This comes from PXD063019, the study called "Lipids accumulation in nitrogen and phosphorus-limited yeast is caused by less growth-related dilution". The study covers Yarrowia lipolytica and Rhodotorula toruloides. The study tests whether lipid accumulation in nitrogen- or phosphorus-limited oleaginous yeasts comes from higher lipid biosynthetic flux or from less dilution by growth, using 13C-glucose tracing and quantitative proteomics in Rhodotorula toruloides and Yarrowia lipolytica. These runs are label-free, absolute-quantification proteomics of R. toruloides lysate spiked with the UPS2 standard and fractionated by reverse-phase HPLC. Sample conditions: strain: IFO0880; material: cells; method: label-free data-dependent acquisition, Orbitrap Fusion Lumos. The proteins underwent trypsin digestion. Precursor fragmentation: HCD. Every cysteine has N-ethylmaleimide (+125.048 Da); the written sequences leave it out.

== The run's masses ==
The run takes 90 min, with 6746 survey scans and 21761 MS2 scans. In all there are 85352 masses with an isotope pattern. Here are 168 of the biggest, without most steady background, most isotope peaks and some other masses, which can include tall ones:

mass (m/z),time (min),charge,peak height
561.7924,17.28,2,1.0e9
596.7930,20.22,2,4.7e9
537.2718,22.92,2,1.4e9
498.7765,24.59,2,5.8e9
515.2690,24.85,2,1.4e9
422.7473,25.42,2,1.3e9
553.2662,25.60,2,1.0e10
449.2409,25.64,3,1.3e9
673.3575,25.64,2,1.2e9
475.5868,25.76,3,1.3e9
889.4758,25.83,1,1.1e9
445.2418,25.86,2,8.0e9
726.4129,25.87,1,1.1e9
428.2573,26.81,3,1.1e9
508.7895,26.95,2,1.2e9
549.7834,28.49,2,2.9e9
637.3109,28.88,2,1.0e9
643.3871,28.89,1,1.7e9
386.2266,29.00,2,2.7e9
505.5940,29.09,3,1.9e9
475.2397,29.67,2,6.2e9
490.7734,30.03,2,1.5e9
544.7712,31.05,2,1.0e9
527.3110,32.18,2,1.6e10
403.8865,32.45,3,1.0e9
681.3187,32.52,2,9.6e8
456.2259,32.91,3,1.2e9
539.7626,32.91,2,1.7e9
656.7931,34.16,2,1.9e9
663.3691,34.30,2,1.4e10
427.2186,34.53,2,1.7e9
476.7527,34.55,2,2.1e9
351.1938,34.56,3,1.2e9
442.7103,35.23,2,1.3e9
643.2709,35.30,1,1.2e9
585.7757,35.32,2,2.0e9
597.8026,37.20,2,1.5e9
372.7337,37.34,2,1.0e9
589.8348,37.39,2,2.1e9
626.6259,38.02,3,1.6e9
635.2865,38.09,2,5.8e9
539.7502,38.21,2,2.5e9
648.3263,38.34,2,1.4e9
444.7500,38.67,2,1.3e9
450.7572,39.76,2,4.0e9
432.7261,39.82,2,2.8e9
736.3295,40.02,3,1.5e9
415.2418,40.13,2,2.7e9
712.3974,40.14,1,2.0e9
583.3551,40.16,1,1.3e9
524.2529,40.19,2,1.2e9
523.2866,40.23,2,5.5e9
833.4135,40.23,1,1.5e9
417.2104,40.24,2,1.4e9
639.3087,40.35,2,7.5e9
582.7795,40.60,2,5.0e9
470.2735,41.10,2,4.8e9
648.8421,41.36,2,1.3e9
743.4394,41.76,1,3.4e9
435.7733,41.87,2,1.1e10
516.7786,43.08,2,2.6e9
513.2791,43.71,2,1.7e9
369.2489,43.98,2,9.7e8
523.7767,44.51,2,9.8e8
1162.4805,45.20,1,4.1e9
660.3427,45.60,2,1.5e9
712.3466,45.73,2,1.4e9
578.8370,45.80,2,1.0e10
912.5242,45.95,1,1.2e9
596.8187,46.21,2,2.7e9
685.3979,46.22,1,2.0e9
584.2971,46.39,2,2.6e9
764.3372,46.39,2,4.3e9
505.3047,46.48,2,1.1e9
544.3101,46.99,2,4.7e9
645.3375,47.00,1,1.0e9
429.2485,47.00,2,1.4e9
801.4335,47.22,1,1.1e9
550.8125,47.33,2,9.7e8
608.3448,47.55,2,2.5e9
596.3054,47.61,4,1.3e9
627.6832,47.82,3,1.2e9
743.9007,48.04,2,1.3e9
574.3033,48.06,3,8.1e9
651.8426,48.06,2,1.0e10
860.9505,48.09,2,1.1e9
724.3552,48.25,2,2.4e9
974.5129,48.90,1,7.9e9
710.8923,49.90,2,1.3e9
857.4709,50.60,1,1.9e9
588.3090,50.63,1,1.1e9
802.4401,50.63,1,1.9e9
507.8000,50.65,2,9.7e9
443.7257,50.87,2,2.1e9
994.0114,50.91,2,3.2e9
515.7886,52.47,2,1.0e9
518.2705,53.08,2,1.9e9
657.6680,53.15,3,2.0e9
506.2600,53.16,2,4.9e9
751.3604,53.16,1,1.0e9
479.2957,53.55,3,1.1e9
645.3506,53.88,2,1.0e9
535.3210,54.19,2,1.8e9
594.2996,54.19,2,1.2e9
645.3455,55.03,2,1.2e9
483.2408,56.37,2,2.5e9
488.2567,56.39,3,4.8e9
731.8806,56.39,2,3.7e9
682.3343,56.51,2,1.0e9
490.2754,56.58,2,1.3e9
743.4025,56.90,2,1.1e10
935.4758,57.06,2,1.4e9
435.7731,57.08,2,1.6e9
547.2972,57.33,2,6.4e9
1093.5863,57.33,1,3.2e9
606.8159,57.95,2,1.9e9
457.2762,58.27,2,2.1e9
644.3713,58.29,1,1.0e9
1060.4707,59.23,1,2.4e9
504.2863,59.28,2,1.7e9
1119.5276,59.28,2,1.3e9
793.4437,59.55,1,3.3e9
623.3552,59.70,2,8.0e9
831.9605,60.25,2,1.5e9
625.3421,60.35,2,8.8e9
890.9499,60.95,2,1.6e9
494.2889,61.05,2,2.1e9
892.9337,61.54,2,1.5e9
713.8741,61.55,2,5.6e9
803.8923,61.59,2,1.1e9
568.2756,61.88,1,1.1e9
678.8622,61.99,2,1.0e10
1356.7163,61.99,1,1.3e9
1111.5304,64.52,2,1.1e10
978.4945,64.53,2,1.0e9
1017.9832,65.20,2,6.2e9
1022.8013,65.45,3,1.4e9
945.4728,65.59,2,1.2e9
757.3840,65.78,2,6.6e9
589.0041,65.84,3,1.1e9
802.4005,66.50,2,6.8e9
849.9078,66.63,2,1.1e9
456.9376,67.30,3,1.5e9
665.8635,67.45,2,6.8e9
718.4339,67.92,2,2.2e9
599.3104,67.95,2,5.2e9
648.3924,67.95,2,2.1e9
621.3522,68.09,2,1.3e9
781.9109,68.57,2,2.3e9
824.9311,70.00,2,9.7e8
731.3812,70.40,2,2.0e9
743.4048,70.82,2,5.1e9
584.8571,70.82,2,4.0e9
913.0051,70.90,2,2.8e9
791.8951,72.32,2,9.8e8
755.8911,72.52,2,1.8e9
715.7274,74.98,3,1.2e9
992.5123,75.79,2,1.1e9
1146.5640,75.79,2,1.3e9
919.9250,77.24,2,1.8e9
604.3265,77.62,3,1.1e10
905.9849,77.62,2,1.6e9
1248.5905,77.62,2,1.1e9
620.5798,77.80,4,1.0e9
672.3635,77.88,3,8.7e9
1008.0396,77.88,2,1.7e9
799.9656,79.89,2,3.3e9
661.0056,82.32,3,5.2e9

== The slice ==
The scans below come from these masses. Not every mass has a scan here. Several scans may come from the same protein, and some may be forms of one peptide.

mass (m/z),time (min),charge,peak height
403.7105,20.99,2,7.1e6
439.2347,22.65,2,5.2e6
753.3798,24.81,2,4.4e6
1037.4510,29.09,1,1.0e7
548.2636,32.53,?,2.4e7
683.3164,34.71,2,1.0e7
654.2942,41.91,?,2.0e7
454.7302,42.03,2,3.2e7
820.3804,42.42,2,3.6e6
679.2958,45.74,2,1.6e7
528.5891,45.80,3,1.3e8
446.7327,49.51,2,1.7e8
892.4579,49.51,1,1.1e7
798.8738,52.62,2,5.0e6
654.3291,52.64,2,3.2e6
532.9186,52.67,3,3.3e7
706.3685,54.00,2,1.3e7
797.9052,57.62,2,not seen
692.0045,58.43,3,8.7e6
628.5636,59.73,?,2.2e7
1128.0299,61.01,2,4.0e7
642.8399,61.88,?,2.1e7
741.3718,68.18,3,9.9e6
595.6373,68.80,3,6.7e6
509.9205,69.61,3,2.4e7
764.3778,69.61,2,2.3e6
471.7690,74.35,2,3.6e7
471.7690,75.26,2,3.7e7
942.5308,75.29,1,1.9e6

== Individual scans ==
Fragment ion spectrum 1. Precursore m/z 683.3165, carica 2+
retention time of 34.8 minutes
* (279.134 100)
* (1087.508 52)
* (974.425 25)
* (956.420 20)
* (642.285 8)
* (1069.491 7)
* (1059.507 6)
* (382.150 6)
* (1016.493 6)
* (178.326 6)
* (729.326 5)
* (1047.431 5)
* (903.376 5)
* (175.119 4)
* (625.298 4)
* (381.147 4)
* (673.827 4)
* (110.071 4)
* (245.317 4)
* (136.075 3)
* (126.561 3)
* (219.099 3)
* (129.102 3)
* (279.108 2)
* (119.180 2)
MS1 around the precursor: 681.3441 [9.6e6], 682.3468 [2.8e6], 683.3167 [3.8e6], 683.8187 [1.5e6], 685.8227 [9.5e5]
Candidate sequences:
1) SSATSAHSSSALPY	90%
From: CDC24 calponin (FGENESH: predicted gene_13.107, A0A0K3CT66)
Identified fragments: 279.134 is y2, 1087.508 is b12, 974.425 is b11, 956.420 is b11-H2O, 642.285 is b7, 1069.491 is b12-H2O, 1059.507 is a12, 729.326 is b8, 903.376 is b10, 110.071 is imm(H), 136.075 is imm(Y)

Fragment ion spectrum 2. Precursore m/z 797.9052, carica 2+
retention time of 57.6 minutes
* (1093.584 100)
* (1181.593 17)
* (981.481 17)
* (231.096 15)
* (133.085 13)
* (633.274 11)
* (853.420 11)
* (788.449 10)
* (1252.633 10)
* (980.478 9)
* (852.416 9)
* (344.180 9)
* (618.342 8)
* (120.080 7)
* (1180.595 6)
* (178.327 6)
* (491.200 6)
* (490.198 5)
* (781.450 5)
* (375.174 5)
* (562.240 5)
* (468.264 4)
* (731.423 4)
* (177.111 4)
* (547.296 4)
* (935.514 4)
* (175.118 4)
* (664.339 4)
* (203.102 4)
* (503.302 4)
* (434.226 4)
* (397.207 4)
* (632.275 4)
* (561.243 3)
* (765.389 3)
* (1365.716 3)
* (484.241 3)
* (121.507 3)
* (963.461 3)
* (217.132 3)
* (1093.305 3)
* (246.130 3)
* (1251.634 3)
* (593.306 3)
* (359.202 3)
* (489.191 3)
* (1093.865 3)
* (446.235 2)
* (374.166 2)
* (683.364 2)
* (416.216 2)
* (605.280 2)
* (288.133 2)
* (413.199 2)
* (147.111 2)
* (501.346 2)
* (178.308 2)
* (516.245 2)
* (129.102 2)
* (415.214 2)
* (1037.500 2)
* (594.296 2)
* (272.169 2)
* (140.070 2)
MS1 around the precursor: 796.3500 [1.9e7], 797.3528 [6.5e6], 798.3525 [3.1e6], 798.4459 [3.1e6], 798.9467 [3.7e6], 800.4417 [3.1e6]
Candidate sequences:
1) TELASLQSTAFSSPR	99%
From: Monopolin complex subunit Csm1/Pcs1 C-terminal domain-containing protein (AAT19DRAFT_15743, A0A2T0A4T9)
Identified fragments: 231.096 is b2, 980.478 is y9, 852.416 is y8, 344.180 is b3, 120.080 is imm(F), 1180.595 is y11, 175.118 is y1, 664.339 is y6, 203.102 is a2, 397.207 is b4-H2O, 765.389 is y7, 484.241 is b5-H2O, 963.461 is y9-NH3, 1251.634 is y12, 593.306 is y5, 359.202 is y3, 446.235 is y4, 415.214 is b4, 272.169 is y2

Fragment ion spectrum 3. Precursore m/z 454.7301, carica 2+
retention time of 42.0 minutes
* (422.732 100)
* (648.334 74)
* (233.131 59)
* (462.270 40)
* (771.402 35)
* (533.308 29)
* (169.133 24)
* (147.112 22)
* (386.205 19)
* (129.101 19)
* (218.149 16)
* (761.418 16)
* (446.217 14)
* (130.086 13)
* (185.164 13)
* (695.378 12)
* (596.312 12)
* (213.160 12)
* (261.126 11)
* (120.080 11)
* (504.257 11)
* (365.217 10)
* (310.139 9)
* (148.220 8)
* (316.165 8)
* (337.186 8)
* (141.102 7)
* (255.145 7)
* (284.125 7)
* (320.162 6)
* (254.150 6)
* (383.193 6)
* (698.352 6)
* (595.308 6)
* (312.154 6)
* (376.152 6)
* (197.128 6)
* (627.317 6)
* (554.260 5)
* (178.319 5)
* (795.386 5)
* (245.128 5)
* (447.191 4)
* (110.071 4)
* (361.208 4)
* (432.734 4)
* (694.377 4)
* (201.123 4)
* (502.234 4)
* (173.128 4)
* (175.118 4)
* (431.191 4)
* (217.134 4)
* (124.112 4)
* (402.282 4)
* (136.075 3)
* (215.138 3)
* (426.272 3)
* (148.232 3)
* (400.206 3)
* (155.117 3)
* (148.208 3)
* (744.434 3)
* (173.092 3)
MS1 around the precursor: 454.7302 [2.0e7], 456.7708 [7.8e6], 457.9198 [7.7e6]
Candidate sequences:
1) M[+15.9949]LDAPFAK	99%
From: Peptidase M20 dimerisation domain-containing protein (AAT19DRAFT_10210, A0A2T0A026)
Identified fragments: 422.732 is precursor-CH4SO++, 648.334 is y6, 233.131 is a2, 462.270 is y4, 533.308 is y5, 147.112 is y1, 129.101 is y1-H2O, 218.149 is y2, 761.418 is y7, 446.217 is precursor-NH3++, 130.086 is y1-NH3, 261.126 is b2, 120.080 is imm(F), 365.217 is y3, 316.165 is int(APF), 284.125 is int(DAP), 383.193 is b4-CH4SO, 698.352 is b7-CH4SO, 312.154 is b3-CH4SO, 376.152 is b3, 197.128 is b2-CH4SO, 627.317 is b6-CH4SO, 245.128 is int(PF), 447.191 is b4, 201.123 is y2-NH3, 431.191 is int(DAPF), 217.134 is int(PF-CO)

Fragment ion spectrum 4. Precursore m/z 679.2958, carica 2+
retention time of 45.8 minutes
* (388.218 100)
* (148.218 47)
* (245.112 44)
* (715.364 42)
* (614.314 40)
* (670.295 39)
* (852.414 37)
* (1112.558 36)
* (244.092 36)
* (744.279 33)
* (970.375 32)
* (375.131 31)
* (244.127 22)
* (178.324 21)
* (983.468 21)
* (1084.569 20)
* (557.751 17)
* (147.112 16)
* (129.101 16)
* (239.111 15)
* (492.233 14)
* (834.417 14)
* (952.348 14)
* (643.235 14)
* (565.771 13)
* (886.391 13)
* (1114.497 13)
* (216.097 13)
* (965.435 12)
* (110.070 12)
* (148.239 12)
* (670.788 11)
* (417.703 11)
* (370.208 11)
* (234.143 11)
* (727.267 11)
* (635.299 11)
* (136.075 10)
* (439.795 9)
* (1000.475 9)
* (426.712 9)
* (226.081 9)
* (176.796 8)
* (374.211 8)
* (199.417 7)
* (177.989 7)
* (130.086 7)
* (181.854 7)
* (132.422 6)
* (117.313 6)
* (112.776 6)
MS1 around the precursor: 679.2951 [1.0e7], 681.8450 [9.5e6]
Candidate sequences:
1) NEMMHTPEPGSK	99%
From: Chromatin modification-related protein (RHTO0S_12e05138g, A0A061B998)
Identified fragments: 388.218 is y4, 715.364 is y7, 614.314 is y6, 670.295 is precursor-H2O++, 852.414 is y8, 244.092 is b2, 744.279 is b6, 970.375 is b8, 375.131 is b3, 983.468 is y9, 557.751 is y10++, 147.112 is y1, 129.101 is y1-H2O, 239.111 is int(HT), 492.233 is y9++, 834.417 is y8-H2O, 952.348 is b8-H2O, 643.235 is b5, 1114.497 is y10, 216.097 is a2, 965.435 is y9-H2O, 110.070 is imm(H), 670.788 is precursor-NH3++, 417.703 is y8-H2O++, 370.208 is y4-H2O, 234.143 is y2, 426.712 is y8++, 226.081 is b2-H2O, 130.086 is y1-NH3

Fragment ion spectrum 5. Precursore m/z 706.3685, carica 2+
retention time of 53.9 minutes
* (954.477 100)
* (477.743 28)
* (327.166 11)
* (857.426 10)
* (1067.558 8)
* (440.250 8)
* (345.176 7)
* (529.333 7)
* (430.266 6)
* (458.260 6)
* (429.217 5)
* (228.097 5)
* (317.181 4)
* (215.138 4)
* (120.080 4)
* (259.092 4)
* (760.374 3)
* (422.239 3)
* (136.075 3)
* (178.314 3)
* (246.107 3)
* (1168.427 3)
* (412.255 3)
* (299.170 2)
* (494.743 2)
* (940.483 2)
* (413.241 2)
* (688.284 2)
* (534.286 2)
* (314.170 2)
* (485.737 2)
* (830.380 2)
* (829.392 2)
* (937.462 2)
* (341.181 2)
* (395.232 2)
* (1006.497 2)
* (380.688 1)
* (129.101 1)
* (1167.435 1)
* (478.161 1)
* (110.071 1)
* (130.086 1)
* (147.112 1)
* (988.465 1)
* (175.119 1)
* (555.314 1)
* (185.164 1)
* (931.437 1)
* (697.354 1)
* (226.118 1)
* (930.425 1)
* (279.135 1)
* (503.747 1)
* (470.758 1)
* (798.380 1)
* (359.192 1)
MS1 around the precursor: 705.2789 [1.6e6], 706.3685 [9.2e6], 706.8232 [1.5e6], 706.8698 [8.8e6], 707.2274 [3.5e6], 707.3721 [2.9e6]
Candidate sequences:
1) TGSVLPPPSQWSR	99%
From: Uncharacterized protein (AAT19DRAFT_15244, A0A2T0A6Q3)
Identified fragments: 954.477 is y8, 477.743 is y8++, 327.166 is b4-H2O, 857.426 is y7, 1067.558 is y9, 440.250 is b5-H2O, 345.176 is b4, 430.266 is a5, 458.260 is b5, 429.217 is y7++, 228.097 is b3-H2O, 317.181 is a4, 760.374 is y6, 246.107 is b3, 534.286 is y9++, 380.688 is y6++, 175.119 is y1, 555.314 is b6

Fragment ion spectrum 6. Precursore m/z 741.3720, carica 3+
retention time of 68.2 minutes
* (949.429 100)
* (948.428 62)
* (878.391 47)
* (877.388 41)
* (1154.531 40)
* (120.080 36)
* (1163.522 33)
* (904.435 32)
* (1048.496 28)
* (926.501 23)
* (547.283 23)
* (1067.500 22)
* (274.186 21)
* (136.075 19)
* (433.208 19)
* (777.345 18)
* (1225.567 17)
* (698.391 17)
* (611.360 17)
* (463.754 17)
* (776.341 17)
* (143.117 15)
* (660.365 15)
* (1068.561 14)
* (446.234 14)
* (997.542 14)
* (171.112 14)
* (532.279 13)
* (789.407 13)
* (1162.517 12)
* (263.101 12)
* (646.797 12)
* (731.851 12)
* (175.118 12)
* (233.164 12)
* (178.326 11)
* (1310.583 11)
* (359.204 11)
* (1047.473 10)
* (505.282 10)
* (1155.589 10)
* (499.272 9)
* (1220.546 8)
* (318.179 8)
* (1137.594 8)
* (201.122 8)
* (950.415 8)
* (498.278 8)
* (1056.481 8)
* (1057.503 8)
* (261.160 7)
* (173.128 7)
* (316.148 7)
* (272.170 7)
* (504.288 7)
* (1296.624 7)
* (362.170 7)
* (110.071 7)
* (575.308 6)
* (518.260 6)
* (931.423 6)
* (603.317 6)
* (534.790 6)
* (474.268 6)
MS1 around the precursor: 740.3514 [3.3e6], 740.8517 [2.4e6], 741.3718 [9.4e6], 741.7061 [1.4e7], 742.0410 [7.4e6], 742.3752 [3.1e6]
Candidate sequences:
1) RNGGLLSLDAASYDELTSSPR	99%
From: BY PROTMAP: gi|472581659|gb|EMS19382.1| oligosaccharyltransferase complex subunit gamma [Rhodosporidium toruloides NP11] gi|647398378|emb|CDR42237.1| RHTO0S06e11320g1_1 [Rhodosporidium toruloides] (FGENESH: predicted gene_3.634, A0A0K3CCM7)
Identified fragments: 1154.531 is y10, 904.435 is y8, 926.501 is b9, 547.283 is y5, 1067.500 is y9, 136.075 is imm(Y), 1225.567 is y11, 698.391 is b7, 611.360 is b6, 463.754 is b9++, 660.365 is y6, 1068.561 is b11, 446.234 is y4, 997.542 is b10, 789.407 is y7, 175.118 is y1, 359.204 is y3, 499.272 is b10++, 1137.594 is b12-H2O, 498.278 is b5, 316.148 is int(SLD), 272.170 is y2, 534.790 is b11++
Looks chimeric with: GLFDVATEEEDVR (2+), giving 171.112 is b2, 274.186 is y2, 318.179 is b3, 433.208 is b4, 532.279 is b5, 776.341 is y6, 877.388 is y7, 948.428 is y8, 1162.517 is y10

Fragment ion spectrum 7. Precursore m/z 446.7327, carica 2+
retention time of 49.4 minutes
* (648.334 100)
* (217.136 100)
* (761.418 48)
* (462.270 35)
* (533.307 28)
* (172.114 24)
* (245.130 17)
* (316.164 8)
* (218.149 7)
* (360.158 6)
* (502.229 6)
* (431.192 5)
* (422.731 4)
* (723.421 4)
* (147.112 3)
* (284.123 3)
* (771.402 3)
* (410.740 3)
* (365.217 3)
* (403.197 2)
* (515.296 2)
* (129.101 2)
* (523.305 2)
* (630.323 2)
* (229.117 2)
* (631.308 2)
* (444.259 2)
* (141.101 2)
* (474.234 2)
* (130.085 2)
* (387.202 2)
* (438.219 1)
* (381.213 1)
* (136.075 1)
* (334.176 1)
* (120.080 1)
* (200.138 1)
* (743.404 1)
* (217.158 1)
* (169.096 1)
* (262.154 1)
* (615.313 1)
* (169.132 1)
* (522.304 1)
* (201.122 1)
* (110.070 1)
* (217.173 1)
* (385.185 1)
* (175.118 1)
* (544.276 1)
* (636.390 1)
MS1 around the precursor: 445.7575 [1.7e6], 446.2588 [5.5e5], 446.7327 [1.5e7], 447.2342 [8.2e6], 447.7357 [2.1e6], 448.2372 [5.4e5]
Compared with scan 3, the neutral mass is about 15.99 Da lighter. Shared peaks include scan 3's y1, y2, y3, y4, y5, y6 and y7. Shifted by that mass: that scan's b2 to 245.130, b3 to 360.158, b4 to 431.192.
Candidate sequences:
1) MLDAPFAK	99%
From: Peptidase M20 dimerisation domain-containing protein (AAT19DRAFT_10210, A0A2T0A026)
Identified fragments: 648.334 is y6, 217.136 is a2, 761.418 is y7, 462.270 is y4, 533.307 is y5, 245.130 is b2, 316.164 is int(APF), 218.149 is y2, 360.158 is b3, 431.192 is b4, 147.112 is y1, 284.123 is int(DAP), 365.217 is y3, 403.197 is a4, 129.101 is y1-H2O, 630.323 is y6-H2O, 229.117 is int(LD), 631.308 is y6-NH3, 444.259 is y4-H2O, 141.101 is int(AP-CO), 130.085 is y1-NH3, 387.202 is int(APFA), 438.219 is precursor-NH3++, 381.213 is y7++, 120.080 is imm(F), 200.138 is y2-H2O, 743.404 is y7-H2O, 169.096 is int(AP), 201.122 is y2-NH3

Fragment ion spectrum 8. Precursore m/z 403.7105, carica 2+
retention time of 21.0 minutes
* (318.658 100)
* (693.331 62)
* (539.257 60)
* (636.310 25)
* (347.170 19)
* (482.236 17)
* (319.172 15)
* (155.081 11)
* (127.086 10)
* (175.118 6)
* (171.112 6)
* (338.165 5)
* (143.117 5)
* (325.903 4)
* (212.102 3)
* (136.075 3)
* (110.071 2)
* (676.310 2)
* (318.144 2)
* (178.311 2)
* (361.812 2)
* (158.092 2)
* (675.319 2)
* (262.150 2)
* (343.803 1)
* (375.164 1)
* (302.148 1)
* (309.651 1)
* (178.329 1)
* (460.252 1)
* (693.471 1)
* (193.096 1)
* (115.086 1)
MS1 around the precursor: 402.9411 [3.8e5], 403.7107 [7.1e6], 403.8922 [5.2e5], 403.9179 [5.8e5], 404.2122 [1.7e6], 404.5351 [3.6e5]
Candidate sequences:
1) IGPGYGSR	99%
From: Uncharacterized protein (AAT19DRAFT_15244, A0A2T0A6Q3)
Identified fragments: 318.658 is y6++, 693.331 is y7, 539.257 is y5, 636.310 is y6, 347.170 is y7++, 482.236 is y4, 319.172 is y3, 155.081 is int(GP), 127.086 is int(GP-CO), 175.118 is y1, 171.112 is b2, 338.165 is y7-H2O++, 143.117 is a2, 212.102 is int(GPG), 136.075 is imm(Y), 676.310 is y7-NH3, 318.144 is int(PGY), 158.092 is y1-NH3, 675.319 is y7-H2O, 262.150 is y2, 375.164 is int(GPGY), 302.148 is y3-NH3, 309.651 is y6-H2O++

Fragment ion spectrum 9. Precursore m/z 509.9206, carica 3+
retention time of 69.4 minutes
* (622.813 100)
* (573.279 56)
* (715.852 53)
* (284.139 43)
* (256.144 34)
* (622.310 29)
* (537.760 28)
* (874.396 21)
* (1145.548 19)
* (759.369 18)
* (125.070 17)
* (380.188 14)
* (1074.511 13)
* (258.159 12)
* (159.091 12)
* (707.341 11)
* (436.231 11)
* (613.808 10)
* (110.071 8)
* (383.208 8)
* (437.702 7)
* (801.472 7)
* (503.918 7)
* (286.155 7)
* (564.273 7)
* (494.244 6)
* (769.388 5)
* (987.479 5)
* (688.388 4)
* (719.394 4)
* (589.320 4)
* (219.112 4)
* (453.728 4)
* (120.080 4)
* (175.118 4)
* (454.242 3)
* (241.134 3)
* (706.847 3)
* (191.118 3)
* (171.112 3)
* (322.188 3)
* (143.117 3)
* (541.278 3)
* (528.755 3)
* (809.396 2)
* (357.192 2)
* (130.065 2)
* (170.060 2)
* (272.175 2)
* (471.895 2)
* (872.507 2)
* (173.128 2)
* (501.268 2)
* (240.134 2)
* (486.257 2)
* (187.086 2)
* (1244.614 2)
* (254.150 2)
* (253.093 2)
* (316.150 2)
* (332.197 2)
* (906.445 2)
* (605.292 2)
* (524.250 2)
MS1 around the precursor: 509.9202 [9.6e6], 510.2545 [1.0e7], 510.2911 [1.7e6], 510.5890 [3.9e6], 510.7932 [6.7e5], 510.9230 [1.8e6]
Candidate sequences:
1) PWVASIDHWNFR	99%
From: Peptidase M20 dimerisation domain-containing protein (AAT19DRAFT_10210, A0A2T0A026)
Identified fragments: 622.813 is y10++, 573.279 is y9++, 715.852 is y11++, 284.139 is b2, 256.144 is a2, 622.310 is y4, 537.760 is y8++, 874.396 is y6, 1145.548 is y9, 759.369 is y5, 380.188 is y5++, 1074.511 is y8, 258.159 is int(WV-CO), 159.091 is imm(W), 707.341 is y11-NH3++, 436.231 is y3, 613.808 is y10-H2O++, 110.071 is imm(H), 383.208 is b3, 437.702 is y6++, 503.918 is precursor-H2O+++, 286.155 is int(WV), 564.273 is y9-H2O++, 494.244 is y7++, 769.388 is b7, 987.479 is y7, 453.728 is b8++, 120.080 is imm(F), 175.118 is y1, 454.242 is b4, 706.847 is y11-H2O++, 171.112 is int(VA), 322.188 is y2, 143.117 is int(VA-CO), 541.278 is b5, 528.755 is y8-H2O++, 357.192 is int(WVA), 1244.614 is y10, 253.093 is int(DH), 316.150 is int(SID), 906.445 is b8

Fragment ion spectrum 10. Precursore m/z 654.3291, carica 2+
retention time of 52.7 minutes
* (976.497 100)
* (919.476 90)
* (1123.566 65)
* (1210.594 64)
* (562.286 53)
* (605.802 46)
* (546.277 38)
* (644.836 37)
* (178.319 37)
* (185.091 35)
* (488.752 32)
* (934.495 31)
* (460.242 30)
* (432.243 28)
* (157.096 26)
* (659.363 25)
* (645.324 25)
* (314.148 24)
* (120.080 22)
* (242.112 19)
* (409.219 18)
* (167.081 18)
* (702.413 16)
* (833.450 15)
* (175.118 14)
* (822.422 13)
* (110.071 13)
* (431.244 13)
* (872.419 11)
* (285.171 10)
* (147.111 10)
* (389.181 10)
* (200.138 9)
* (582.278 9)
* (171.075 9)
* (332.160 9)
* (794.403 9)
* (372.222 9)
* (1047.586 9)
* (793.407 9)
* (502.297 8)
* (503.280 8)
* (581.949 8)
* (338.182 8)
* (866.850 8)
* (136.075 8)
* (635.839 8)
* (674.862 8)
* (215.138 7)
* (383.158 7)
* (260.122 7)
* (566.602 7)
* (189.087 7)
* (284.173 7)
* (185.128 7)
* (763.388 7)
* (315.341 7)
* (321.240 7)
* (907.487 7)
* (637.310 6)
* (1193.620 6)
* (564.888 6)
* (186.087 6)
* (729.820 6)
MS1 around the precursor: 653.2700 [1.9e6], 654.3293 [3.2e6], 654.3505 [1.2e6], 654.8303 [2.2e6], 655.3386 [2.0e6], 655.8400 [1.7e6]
Candidate sequences:
1) PSFGPYLHAYR	99%
From: non-specific serine/threonine protein kinase (FGENESH: predicted gene_11.295, A0A0K3CLW8)
Identified fragments: 976.497 is y8, 919.476 is y7, 1123.566 is y9, 1210.594 is y10, 562.286 is y9++, 605.802 is y10++, 546.277 is y4, 185.091 is b2, 488.752 is y8++, 460.242 is y7++, 157.096 is a2, 659.363 is y5, 645.324 is precursor-H2O++, 314.148 is b3-H2O, 120.080 is imm(F), 409.219 is y3, 167.081 is b2-H2O, 175.118 is y1, 822.422 is y6, 110.071 is imm(H), 389.181 is b4, 332.160 is b3, 338.182 is y2, 136.075 is imm(Y)

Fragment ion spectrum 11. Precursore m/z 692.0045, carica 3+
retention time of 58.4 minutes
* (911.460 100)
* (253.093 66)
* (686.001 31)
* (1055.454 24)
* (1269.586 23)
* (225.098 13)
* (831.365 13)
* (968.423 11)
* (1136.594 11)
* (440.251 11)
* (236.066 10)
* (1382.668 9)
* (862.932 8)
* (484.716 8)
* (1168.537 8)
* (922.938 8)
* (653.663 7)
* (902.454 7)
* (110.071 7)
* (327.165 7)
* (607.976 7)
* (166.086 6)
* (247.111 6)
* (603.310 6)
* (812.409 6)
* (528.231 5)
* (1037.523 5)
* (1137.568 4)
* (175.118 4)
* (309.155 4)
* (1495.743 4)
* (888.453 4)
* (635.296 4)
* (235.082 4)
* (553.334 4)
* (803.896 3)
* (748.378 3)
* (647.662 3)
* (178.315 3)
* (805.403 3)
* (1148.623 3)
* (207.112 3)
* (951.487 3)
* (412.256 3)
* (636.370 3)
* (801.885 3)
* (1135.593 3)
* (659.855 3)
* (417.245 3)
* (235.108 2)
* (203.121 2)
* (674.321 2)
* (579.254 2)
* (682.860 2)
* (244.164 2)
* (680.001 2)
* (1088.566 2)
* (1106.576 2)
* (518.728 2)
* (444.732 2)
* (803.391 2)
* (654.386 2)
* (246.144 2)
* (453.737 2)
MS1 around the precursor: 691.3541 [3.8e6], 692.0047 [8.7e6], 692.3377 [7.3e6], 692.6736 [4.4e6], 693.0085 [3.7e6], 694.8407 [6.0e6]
Candidate sequences:
1) DHPTQLITISHCGELER	99%
From: peptidylprolyl isomerase (FGENESH: predicted gene_15.83, A0A0K3CUJ9)
Identified fragments: 911.460 is y15++, 253.093 is b2, 686.001 is precursor-H2O+++, 1055.454 is y8, 1269.586 is y10, 225.098 is a2, 831.365 is y6, 968.423 is y7, 440.251 is int(PTQL), 1382.668 is y11, 862.932 is y14++, 484.716 is y7++, 1168.537 is y9, 653.663 is y16+++, 902.454 is y15-H2O++, 110.071 is imm(H), 327.165 is int(PTQ), 607.976 is y15+++, 603.310 is y5, 812.409 is y13++, 528.231 is y8++, 175.118 is y1, 309.155 is int(PTQ-H2O), 1495.743 is y12, 888.453 is b8-H2O, 635.296 is y10++, 235.082 is b2-H2O, 553.334 is int(PTQLI), 803.896 is y13-NH3++, 748.378 is y12++, 417.245 is y3, 674.321 is b6-H2O, 579.254 is b5, 1088.566 is b10-H2O, 1106.576 is b10, 444.732 is b8-H2O++, 453.737 is b8++

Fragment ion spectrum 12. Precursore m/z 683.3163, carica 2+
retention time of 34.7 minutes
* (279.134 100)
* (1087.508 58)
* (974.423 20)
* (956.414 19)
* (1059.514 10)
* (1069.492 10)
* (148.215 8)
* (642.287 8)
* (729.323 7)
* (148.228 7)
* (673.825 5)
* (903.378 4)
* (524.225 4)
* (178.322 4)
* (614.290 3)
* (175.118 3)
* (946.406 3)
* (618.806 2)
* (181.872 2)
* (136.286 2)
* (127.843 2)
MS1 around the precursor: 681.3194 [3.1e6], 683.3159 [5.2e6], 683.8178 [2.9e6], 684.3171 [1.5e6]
Same precursor as scan 1 and at about the same time. The peaks in common include scan 1's b7, b8, b10, b11, b12 and y2.
Candidate sequences:
1) SSATSAHSSSALPY	90%
From: CDC24 calponin (FGENESH: predicted gene_13.107, A0A0K3CT66)
Identified fragments: 279.134 is y2, 1087.508 is b12, 974.423 is b11, 956.414 is b11-H2O, 1059.514 is a12, 1069.492 is b12-H2O, 642.287 is b7, 729.323 is b8, 903.378 is b10, 614.290 is a7

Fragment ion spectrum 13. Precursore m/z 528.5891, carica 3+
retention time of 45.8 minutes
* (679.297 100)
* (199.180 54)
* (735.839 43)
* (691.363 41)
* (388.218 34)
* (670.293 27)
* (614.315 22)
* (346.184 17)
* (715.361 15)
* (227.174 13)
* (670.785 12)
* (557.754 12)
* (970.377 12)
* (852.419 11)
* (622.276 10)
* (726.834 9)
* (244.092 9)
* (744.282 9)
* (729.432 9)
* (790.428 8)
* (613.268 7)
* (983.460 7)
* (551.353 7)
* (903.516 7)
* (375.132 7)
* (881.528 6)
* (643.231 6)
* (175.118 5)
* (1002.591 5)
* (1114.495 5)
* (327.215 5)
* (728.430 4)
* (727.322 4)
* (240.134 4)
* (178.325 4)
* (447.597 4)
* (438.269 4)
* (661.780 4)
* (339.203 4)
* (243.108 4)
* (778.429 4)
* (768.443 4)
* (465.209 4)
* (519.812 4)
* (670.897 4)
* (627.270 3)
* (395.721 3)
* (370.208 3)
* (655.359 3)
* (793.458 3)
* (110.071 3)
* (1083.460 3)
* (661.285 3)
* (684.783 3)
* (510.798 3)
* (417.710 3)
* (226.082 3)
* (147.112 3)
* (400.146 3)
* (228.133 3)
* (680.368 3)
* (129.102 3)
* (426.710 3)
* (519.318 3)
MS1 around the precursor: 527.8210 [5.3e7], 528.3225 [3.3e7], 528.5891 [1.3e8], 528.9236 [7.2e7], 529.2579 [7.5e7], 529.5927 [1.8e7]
Relative to scan 4, this peptide measures about 226.17 Da heavier. Recurring here: scan 4's y4, y6, y7, y8, y8++, y9, y10 and y10++.
Candidate sequences:
1) LLNEMMHTPEPGSK	99%
From: Chromatin modification-related protein (RHTO0S_12e05138g, A0A061B998)
Identified fragments: 679.297 is y12++, 199.180 is a2, 735.839 is y13++, 388.218 is y4, 670.293 is y12-H2O++, 614.315 is y6, 715.361 is y7, 227.174 is b2, 670.785 is y12-NH3++, 557.754 is y10++, 852.419 is y8, 622.276 is y11++, 726.834 is y13-H2O++, 244.092 is int(NE), 613.268 is y11-H2O++, 983.460 is y9, 375.132 is int(NEM), 1114.495 is y10, 727.322 is y13-NH3++, 465.209 is int(HTPE), 370.208 is y4-H2O, 110.071 is imm(H), 417.710 is y8-H2O++, 226.082 is int(NE-H2O), 147.112 is y1, 400.146 is int(MMH), 228.133 is int(LN), 129.102 is y1-H2O, 426.710 is y8++

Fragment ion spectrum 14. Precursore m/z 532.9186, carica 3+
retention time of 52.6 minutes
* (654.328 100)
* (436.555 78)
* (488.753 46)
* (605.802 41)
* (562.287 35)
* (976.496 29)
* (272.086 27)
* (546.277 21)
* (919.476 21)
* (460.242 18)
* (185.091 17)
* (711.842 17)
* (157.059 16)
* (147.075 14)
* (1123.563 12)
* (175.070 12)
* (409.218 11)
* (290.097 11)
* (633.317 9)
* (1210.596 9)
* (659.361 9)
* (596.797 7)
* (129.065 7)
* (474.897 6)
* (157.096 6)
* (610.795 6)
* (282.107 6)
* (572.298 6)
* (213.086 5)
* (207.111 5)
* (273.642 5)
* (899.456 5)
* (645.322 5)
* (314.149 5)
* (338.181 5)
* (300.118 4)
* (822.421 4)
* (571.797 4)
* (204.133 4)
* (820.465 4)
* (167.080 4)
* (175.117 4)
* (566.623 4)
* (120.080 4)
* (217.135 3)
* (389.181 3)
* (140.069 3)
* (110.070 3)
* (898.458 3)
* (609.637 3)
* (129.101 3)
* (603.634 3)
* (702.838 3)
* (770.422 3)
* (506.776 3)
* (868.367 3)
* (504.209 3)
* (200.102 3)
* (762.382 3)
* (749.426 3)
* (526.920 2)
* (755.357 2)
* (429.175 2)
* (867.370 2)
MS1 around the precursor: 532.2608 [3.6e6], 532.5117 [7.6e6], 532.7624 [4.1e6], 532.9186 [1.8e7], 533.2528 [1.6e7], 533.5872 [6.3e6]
Compared with scan 10, the neutral mass is about 289.09 Da heavier. The peaks in common include scan 10's y7, y7++, y8, y8++, y9, y9++, y10 and y10++.
Candidate sequences:
1) SSDPSFGPYLHAYR	99%
From: non-specific serine/threonine protein kinase (FGENESH: predicted gene_11.295, A0A0K3CLW8)
Identified fragments: 654.328 is y11++, 436.555 is y11+++, 488.753 is y8++, 605.802 is y10++, 562.287 is y9++, 976.496 is y8, 272.086 is b3-H2O, 546.277 is y4, 919.476 is y7, 460.242 is y7++, 185.091 is int(PS), 711.842 is y12++, 157.059 is b2-H2O, 147.075 is a2, 1123.563 is y9, 175.070 is b2, 409.218 is y3, 290.097 is b3, 1210.596 is y10, 659.361 is y5, 596.797 is y10-H2O++, 474.897 is y12+++, 157.096 is int(PS-CO), 282.107 is int(SDP-H2O), 213.086 is int(DP), 273.642 is y4++, 645.322 is y11-H2O++, 338.181 is y2, 300.118 is int(SDP), 822.421 is y6, 167.080 is int(PS-H2O), 175.117 is y1, 120.080 is imm(F), 389.181 is int(PSFG), 110.070 is imm(H), 702.838 is y12-H2O++, 526.920 is precursor-H2O+++, 755.357 is y13++

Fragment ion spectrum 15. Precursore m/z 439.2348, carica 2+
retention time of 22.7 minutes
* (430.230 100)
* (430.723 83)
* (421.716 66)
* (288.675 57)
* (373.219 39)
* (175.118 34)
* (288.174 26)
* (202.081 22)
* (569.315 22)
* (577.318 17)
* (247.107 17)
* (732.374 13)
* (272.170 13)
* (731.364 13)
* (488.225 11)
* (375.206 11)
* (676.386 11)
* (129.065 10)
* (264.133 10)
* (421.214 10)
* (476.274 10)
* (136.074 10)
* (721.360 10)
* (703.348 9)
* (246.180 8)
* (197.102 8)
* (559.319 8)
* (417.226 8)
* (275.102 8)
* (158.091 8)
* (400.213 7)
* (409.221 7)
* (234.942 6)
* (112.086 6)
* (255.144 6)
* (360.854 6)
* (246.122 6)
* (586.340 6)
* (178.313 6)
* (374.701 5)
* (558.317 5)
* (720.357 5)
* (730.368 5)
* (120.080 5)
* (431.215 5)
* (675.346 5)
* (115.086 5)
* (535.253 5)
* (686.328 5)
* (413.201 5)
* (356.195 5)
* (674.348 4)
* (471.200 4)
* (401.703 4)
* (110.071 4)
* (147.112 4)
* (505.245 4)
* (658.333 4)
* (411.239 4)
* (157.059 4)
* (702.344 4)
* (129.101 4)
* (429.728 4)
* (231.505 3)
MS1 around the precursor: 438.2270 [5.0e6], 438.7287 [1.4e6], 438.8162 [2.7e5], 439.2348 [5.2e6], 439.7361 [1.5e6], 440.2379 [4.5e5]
Candidate sequences: none found

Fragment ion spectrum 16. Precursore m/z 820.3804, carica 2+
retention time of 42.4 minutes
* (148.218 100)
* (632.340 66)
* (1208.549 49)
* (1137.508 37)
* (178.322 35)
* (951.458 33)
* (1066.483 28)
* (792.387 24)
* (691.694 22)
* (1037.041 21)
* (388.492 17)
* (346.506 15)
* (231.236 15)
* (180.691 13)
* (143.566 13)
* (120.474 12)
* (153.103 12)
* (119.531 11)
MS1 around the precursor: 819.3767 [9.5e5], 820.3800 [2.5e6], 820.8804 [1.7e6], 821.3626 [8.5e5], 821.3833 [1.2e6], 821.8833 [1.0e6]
Candidate sequences:
1) TGTTAAAN[+0.9840]GFDPSSVSR	90%
From: CDC24 calponin (FGENESH: predicted gene_13.107, A0A0K3CT66)
Identified fragments: 632.340 is y6, 1208.549 is y12, 1137.508 is y11, 951.458 is y9, 1066.483 is y10

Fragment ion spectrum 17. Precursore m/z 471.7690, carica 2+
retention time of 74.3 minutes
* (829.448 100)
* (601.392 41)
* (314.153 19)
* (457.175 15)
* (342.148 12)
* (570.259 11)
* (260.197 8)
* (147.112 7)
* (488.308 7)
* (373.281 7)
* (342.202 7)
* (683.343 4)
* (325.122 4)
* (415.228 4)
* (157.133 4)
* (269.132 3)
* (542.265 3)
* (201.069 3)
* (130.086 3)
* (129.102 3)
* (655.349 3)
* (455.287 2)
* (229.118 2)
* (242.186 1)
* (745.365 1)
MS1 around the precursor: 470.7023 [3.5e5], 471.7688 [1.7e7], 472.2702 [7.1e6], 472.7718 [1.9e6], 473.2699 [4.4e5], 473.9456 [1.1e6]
Candidate sequences:
1) ICLDILK	99%
From: RHTO0S18e00276g1_1 (RHTO0S_18e00276g, A0A061BGE2)
Identified fragments: 829.448 is y6, 601.392 is y5, 314.153 is a2, 457.175 is int(CLD), 342.148 is b2, 570.259 is b4, 260.197 is y2, 147.112 is y1, 488.308 is y4, 373.281 is y3, 342.202 is int(LDI), 683.343 is b5, 415.228 is y6++, 542.265 is a4, 130.086 is y1-NH3, 129.102 is y1-H2O, 655.349 is a5, 455.287 is int(LDIL), 229.118 is int(LD), 242.186 is y2-H2O

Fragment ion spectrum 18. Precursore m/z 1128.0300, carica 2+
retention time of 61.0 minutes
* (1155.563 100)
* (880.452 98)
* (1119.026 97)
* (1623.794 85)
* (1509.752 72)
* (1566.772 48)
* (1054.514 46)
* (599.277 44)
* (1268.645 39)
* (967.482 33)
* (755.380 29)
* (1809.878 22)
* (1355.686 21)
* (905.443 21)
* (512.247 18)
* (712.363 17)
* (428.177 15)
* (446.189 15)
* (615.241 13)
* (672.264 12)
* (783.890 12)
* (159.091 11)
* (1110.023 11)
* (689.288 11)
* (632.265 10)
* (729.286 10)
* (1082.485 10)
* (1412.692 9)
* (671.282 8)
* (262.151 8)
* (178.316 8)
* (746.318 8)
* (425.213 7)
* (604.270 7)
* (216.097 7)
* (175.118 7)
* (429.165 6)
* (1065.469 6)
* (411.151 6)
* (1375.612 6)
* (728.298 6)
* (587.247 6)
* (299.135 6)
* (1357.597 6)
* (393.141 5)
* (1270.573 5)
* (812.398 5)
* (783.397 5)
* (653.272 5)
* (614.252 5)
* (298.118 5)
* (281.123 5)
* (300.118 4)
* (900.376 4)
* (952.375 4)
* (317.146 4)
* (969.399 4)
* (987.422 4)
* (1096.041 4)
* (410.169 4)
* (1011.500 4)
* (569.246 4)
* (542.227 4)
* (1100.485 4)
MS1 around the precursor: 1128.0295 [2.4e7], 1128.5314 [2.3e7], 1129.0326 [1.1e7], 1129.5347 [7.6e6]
Candidate sequences:
1) QSTEWGGPGSITSSPALSSYSR	99%
From: CDC24 calponin (FGENESH: predicted gene_13.107, A0A0K3CT66)
Identified fragments: 1155.563 is y11, 880.452 is y8, 1119.026 is precursor-H2O++, 1623.794 is y17, 1509.752 is y15, 1566.772 is y16, 1054.514 is y10, 599.277 is y5, 1268.645 is y12, 967.482 is y9, 755.380 is y15++, 1809.878 is y18, 1355.686 is y13, 905.443 is y18++, 512.247 is y4, 712.363 is y6, 428.177 is b4-H2O, 446.189 is b4, 615.241 is b5-NH3, 672.264 is b6-NH3, 783.890 is y16++, 159.091 is imm(W), 689.288 is b6, 632.265 is b5, 729.286 is b7-NH3, 1082.485 is b11-H2O, 1412.692 is y14, 671.282 is b6-H2O, 262.151 is y2, 425.213 is y3, 604.270 is a5, 216.097 is b2, 175.118 is y1, 429.165 is b4-NH3, 1375.612 is b14, 728.298 is b7-H2O, 299.135 is b3-H2O, 1357.597 is b14-H2O, 1270.573 is b13-H2O, 812.398 is y17++, 783.397 is y7, 614.252 is b5-H2O, 300.118 is b3-NH3, 900.376 is b9, 317.146 is b3, 969.399 is b10-H2O, 987.422 is b10

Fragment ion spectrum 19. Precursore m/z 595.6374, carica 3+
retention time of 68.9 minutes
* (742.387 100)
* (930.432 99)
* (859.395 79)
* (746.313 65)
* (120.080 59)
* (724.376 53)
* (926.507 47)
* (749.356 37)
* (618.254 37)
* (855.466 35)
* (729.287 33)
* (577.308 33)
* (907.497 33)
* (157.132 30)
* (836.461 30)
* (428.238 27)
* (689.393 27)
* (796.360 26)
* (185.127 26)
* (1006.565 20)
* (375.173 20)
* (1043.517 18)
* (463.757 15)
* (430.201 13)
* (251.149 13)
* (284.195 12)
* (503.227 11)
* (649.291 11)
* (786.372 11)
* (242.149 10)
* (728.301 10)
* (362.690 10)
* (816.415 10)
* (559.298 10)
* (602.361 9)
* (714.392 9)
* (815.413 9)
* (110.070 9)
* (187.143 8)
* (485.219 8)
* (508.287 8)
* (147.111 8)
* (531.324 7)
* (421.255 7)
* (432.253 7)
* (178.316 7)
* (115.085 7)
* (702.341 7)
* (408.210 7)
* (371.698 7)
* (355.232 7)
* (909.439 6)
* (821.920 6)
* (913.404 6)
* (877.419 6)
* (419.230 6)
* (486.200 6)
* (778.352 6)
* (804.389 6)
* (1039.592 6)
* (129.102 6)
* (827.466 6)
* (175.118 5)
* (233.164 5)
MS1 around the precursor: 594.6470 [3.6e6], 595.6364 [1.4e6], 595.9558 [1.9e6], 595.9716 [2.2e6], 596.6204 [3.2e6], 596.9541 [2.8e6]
Candidate sequences:
1) HLVASSFLALQDQCK	99%
From: Stress responsive A/B barrel domain containing protein (Rt10032_c11g4496, A0A511KJE2)
Identified fragments: 742.387 is b7, 930.432 is y7, 859.395 is y6, 746.313 is y5, 120.080 is imm(F), 724.376 is b7-H2O, 926.507 is b9, 618.254 is y4, 855.466 is b8, 729.287 is y5-NH3, 577.308 is b6-H2O, 157.132 is int(LA-CO), 428.238 is b8++, 185.127 is int(LA), 375.173 is y2, 1043.517 is y8, 463.757 is b9++, 430.201 is y6++, 251.149 is b2, 284.195 is int(LVA), 503.227 is y3, 242.149 is int(LQ), 728.301 is y5-H2O, 362.690 is b7-H2O++, 714.392 is a7, 815.413 is y14-H2O++, 110.070 is imm(H), 485.219 is y3-H2O, 508.287 is b5, 147.111 is y1, 421.255 is b4, 371.698 is b7++, 913.404 is y7-NH3, 419.230 is b8-H2O++, 486.200 is y3-NH3, 1039.592 is b10, 129.102 is y1-H2O

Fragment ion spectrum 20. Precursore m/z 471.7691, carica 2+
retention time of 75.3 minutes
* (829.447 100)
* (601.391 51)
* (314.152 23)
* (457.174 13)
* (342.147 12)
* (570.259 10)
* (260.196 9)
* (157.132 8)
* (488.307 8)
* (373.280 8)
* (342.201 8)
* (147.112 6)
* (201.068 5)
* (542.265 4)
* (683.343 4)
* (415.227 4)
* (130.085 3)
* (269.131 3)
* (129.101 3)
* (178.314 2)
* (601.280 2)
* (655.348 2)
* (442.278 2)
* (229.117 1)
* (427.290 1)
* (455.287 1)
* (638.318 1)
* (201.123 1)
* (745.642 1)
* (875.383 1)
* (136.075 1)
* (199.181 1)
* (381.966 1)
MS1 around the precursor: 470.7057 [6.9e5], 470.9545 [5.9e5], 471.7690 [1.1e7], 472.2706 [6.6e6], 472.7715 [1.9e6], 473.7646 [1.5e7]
The same precursor as scan 17. Recurring here: that scan's b5, y1, y2, y3, y4, y5, y6 and y6++.
Candidate sequences:
1) ICLDILK	99%
From: RHTO0S18e00276g1_1 (RHTO0S_18e00276g, A0A061BGE2)
Identified fragments: 829.447 is y6, 601.391 is y5, 314.152 is a2, 457.174 is int(CLD), 342.147 is b2, 570.259 is b4, 260.196 is y2, 488.307 is y4, 373.280 is y3, 342.201 is int(LDI), 147.112 is y1, 542.265 is a4, 683.343 is b5, 415.227 is y6++, 130.085 is y1-NH3, 129.101 is y1-H2O, 655.348 is a5, 229.117 is int(LD), 455.287 is int(LDIL), 201.123 is int(LD-CO)

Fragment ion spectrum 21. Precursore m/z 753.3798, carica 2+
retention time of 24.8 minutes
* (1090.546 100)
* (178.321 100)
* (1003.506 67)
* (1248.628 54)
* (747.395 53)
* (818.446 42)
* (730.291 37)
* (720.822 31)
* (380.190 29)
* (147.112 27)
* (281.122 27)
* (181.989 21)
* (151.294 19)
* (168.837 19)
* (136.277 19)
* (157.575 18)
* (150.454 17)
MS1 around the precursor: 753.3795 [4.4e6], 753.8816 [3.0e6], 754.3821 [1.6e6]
Candidate sequences:
1) ASVSASGQASSAANVAK	90%
From: RHTO0S18e00276g1_1 (RHTO0S_18e00276g, A0A061BGE2)
Identified fragments: 1090.546 is y12, 1003.506 is y11, 1248.628 is y14, 747.395 is y8, 818.446 is y9, 147.112 is y1

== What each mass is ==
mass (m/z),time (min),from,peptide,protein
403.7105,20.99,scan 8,IGPGYGSR,Uncharacterized protein (A0A2T0A6Q3)
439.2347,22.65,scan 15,no label,-
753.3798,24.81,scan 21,ASVSASGQASSAANVAK,RHTO0S18e00276g1_1 (A0A061BGE2)
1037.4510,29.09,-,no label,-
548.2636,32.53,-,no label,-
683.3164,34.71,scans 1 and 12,SSATSAHSSSALPY,CDC24 calponin (A0A0K3CT66)
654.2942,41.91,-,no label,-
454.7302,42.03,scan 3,M[+15.9949]LDAPFAK,Peptidase M20 dimerisation domain-containing protein (A0A2T0A026)
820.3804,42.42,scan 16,TGTTAAAN[+0.9840]GFDPSSVSR,CDC24 calponin (A0A0K3CT66)
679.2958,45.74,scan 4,NEMMHTPEPGSK,Chromatin modification-related protein (A0A061B998)
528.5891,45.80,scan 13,LLNEMMHTPEPGSK,Chromatin modification-related protein (A0A061B998)
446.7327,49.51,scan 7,MLDAPFAK,Peptidase M20 dimerisation domain-containing protein (A0A2T0A026)
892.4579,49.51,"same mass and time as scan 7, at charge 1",MLDAPFAK,Peptidase M20 dimerisation domain-containing protein (A0A2T0A026)
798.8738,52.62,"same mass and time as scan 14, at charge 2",SSDPSFGPYLHAYR,non-specific serine/threonine protein kinase (A0A0K3CLW8)
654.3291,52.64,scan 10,PSFGPYLHAYR,non-specific serine/threonine protein kinase (A0A0K3CLW8)
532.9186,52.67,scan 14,SSDPSFGPYLHAYR,non-specific serine/threonine protein kinase (A0A0K3CLW8)
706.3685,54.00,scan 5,TGSVLPPPSQWSR,Uncharacterized protein (A0A2T0A6Q3)
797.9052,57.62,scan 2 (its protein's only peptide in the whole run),TELASLQSTAFSSPR,Monopolin complex subunit Csm1/Pcs1 C-terminal domain-containing protein (A0A2T0A4T9) (rests on one peptide)
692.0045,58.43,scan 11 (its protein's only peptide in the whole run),DHPTQLITISHCGELER,peptidylprolyl isomerase (A0A0K3CUJ9) (rests on one peptide)
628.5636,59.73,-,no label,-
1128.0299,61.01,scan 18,QSTEWGGPGSITSSPALSSYSR,CDC24 calponin (A0A0K3CT66)
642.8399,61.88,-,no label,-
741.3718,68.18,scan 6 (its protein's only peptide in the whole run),RNGGLLSLDAASYDELTSSPR,BY PROTMAP: gi|472581659|gb|EMS19382.1| oligosaccharyltransferase complex subunit gamma [Rhodosporidium toruloides NP11] gi|647398378|emb|CDR42237.1| RHTO0S06e11320g1_1 [Rhodosporidium toruloides] (A0A0K3CCM7) (rests on one peptide)
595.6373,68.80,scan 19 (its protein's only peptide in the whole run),HLVASSFLALQDQCK,Stress responsive A/B barrel domain containing protein (A0A511KJE2) (rests on one peptide)
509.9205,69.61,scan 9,PWVASIDHWNFR,Peptidase M20 dimerisation domain-containing protein (A0A2T0A026)
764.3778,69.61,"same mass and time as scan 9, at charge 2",PWVASIDHWNFR,Peptidase M20 dimerisation domain-containing protein (A0A2T0A026)
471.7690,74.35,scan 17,ICLDILK,RHTO0S18e00276g1_1 (A0A061BGE2)
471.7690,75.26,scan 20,ICLDILK,RHTO0S18e00276g1_1 (A0A061BGE2)
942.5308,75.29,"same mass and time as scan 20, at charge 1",ICLDILK,RHTO0S18e00276g1_1 (A0A061BGE2)

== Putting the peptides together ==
- Scans 1, 12, 16 and 18: 3 peptides of CDC24 calponin (FGENESH: predicted gene_13.107, A0A0K3CT66). These scans cover residues 24-40, 832-853 and 965-978 of its 1099 residues.
- Scans 3, 7 and 9: 2 peptides of Peptidase M20 dimerisation domain-containing protein (AAT19DRAFT_10210, A0A2T0A026). These scans cover residues 1-8 and 384-395 of its 477 residues.
- Scans 4 and 13: 2 peptides of Chromatin modification-related protein (RHTO0S_12e05138g, A0A061B998). These scans cover residues 57-70 of its 502 residues.
- Scans 5 and 8: 2 peptides of Uncharacterized protein (AAT19DRAFT_15244, A0A2T0A6Q3). These scans cover residues 45-57 and 305-312 of its 448 residues.
- Scans 10 and 14: 2 peptides of non-specific serine/threonine protein kinase (FGENESH: predicted gene_11.295, A0A0K3CLW8). These scans cover residues 673-686 of its 750 residues.
- Scans 17, 20 and 21: 2 peptides of RHTO0S18e00276g1_1 (RHTO0S_18e00276g, A0A061BGE2). These scans cover residues 22-38 and 120-126 of its 184 residues.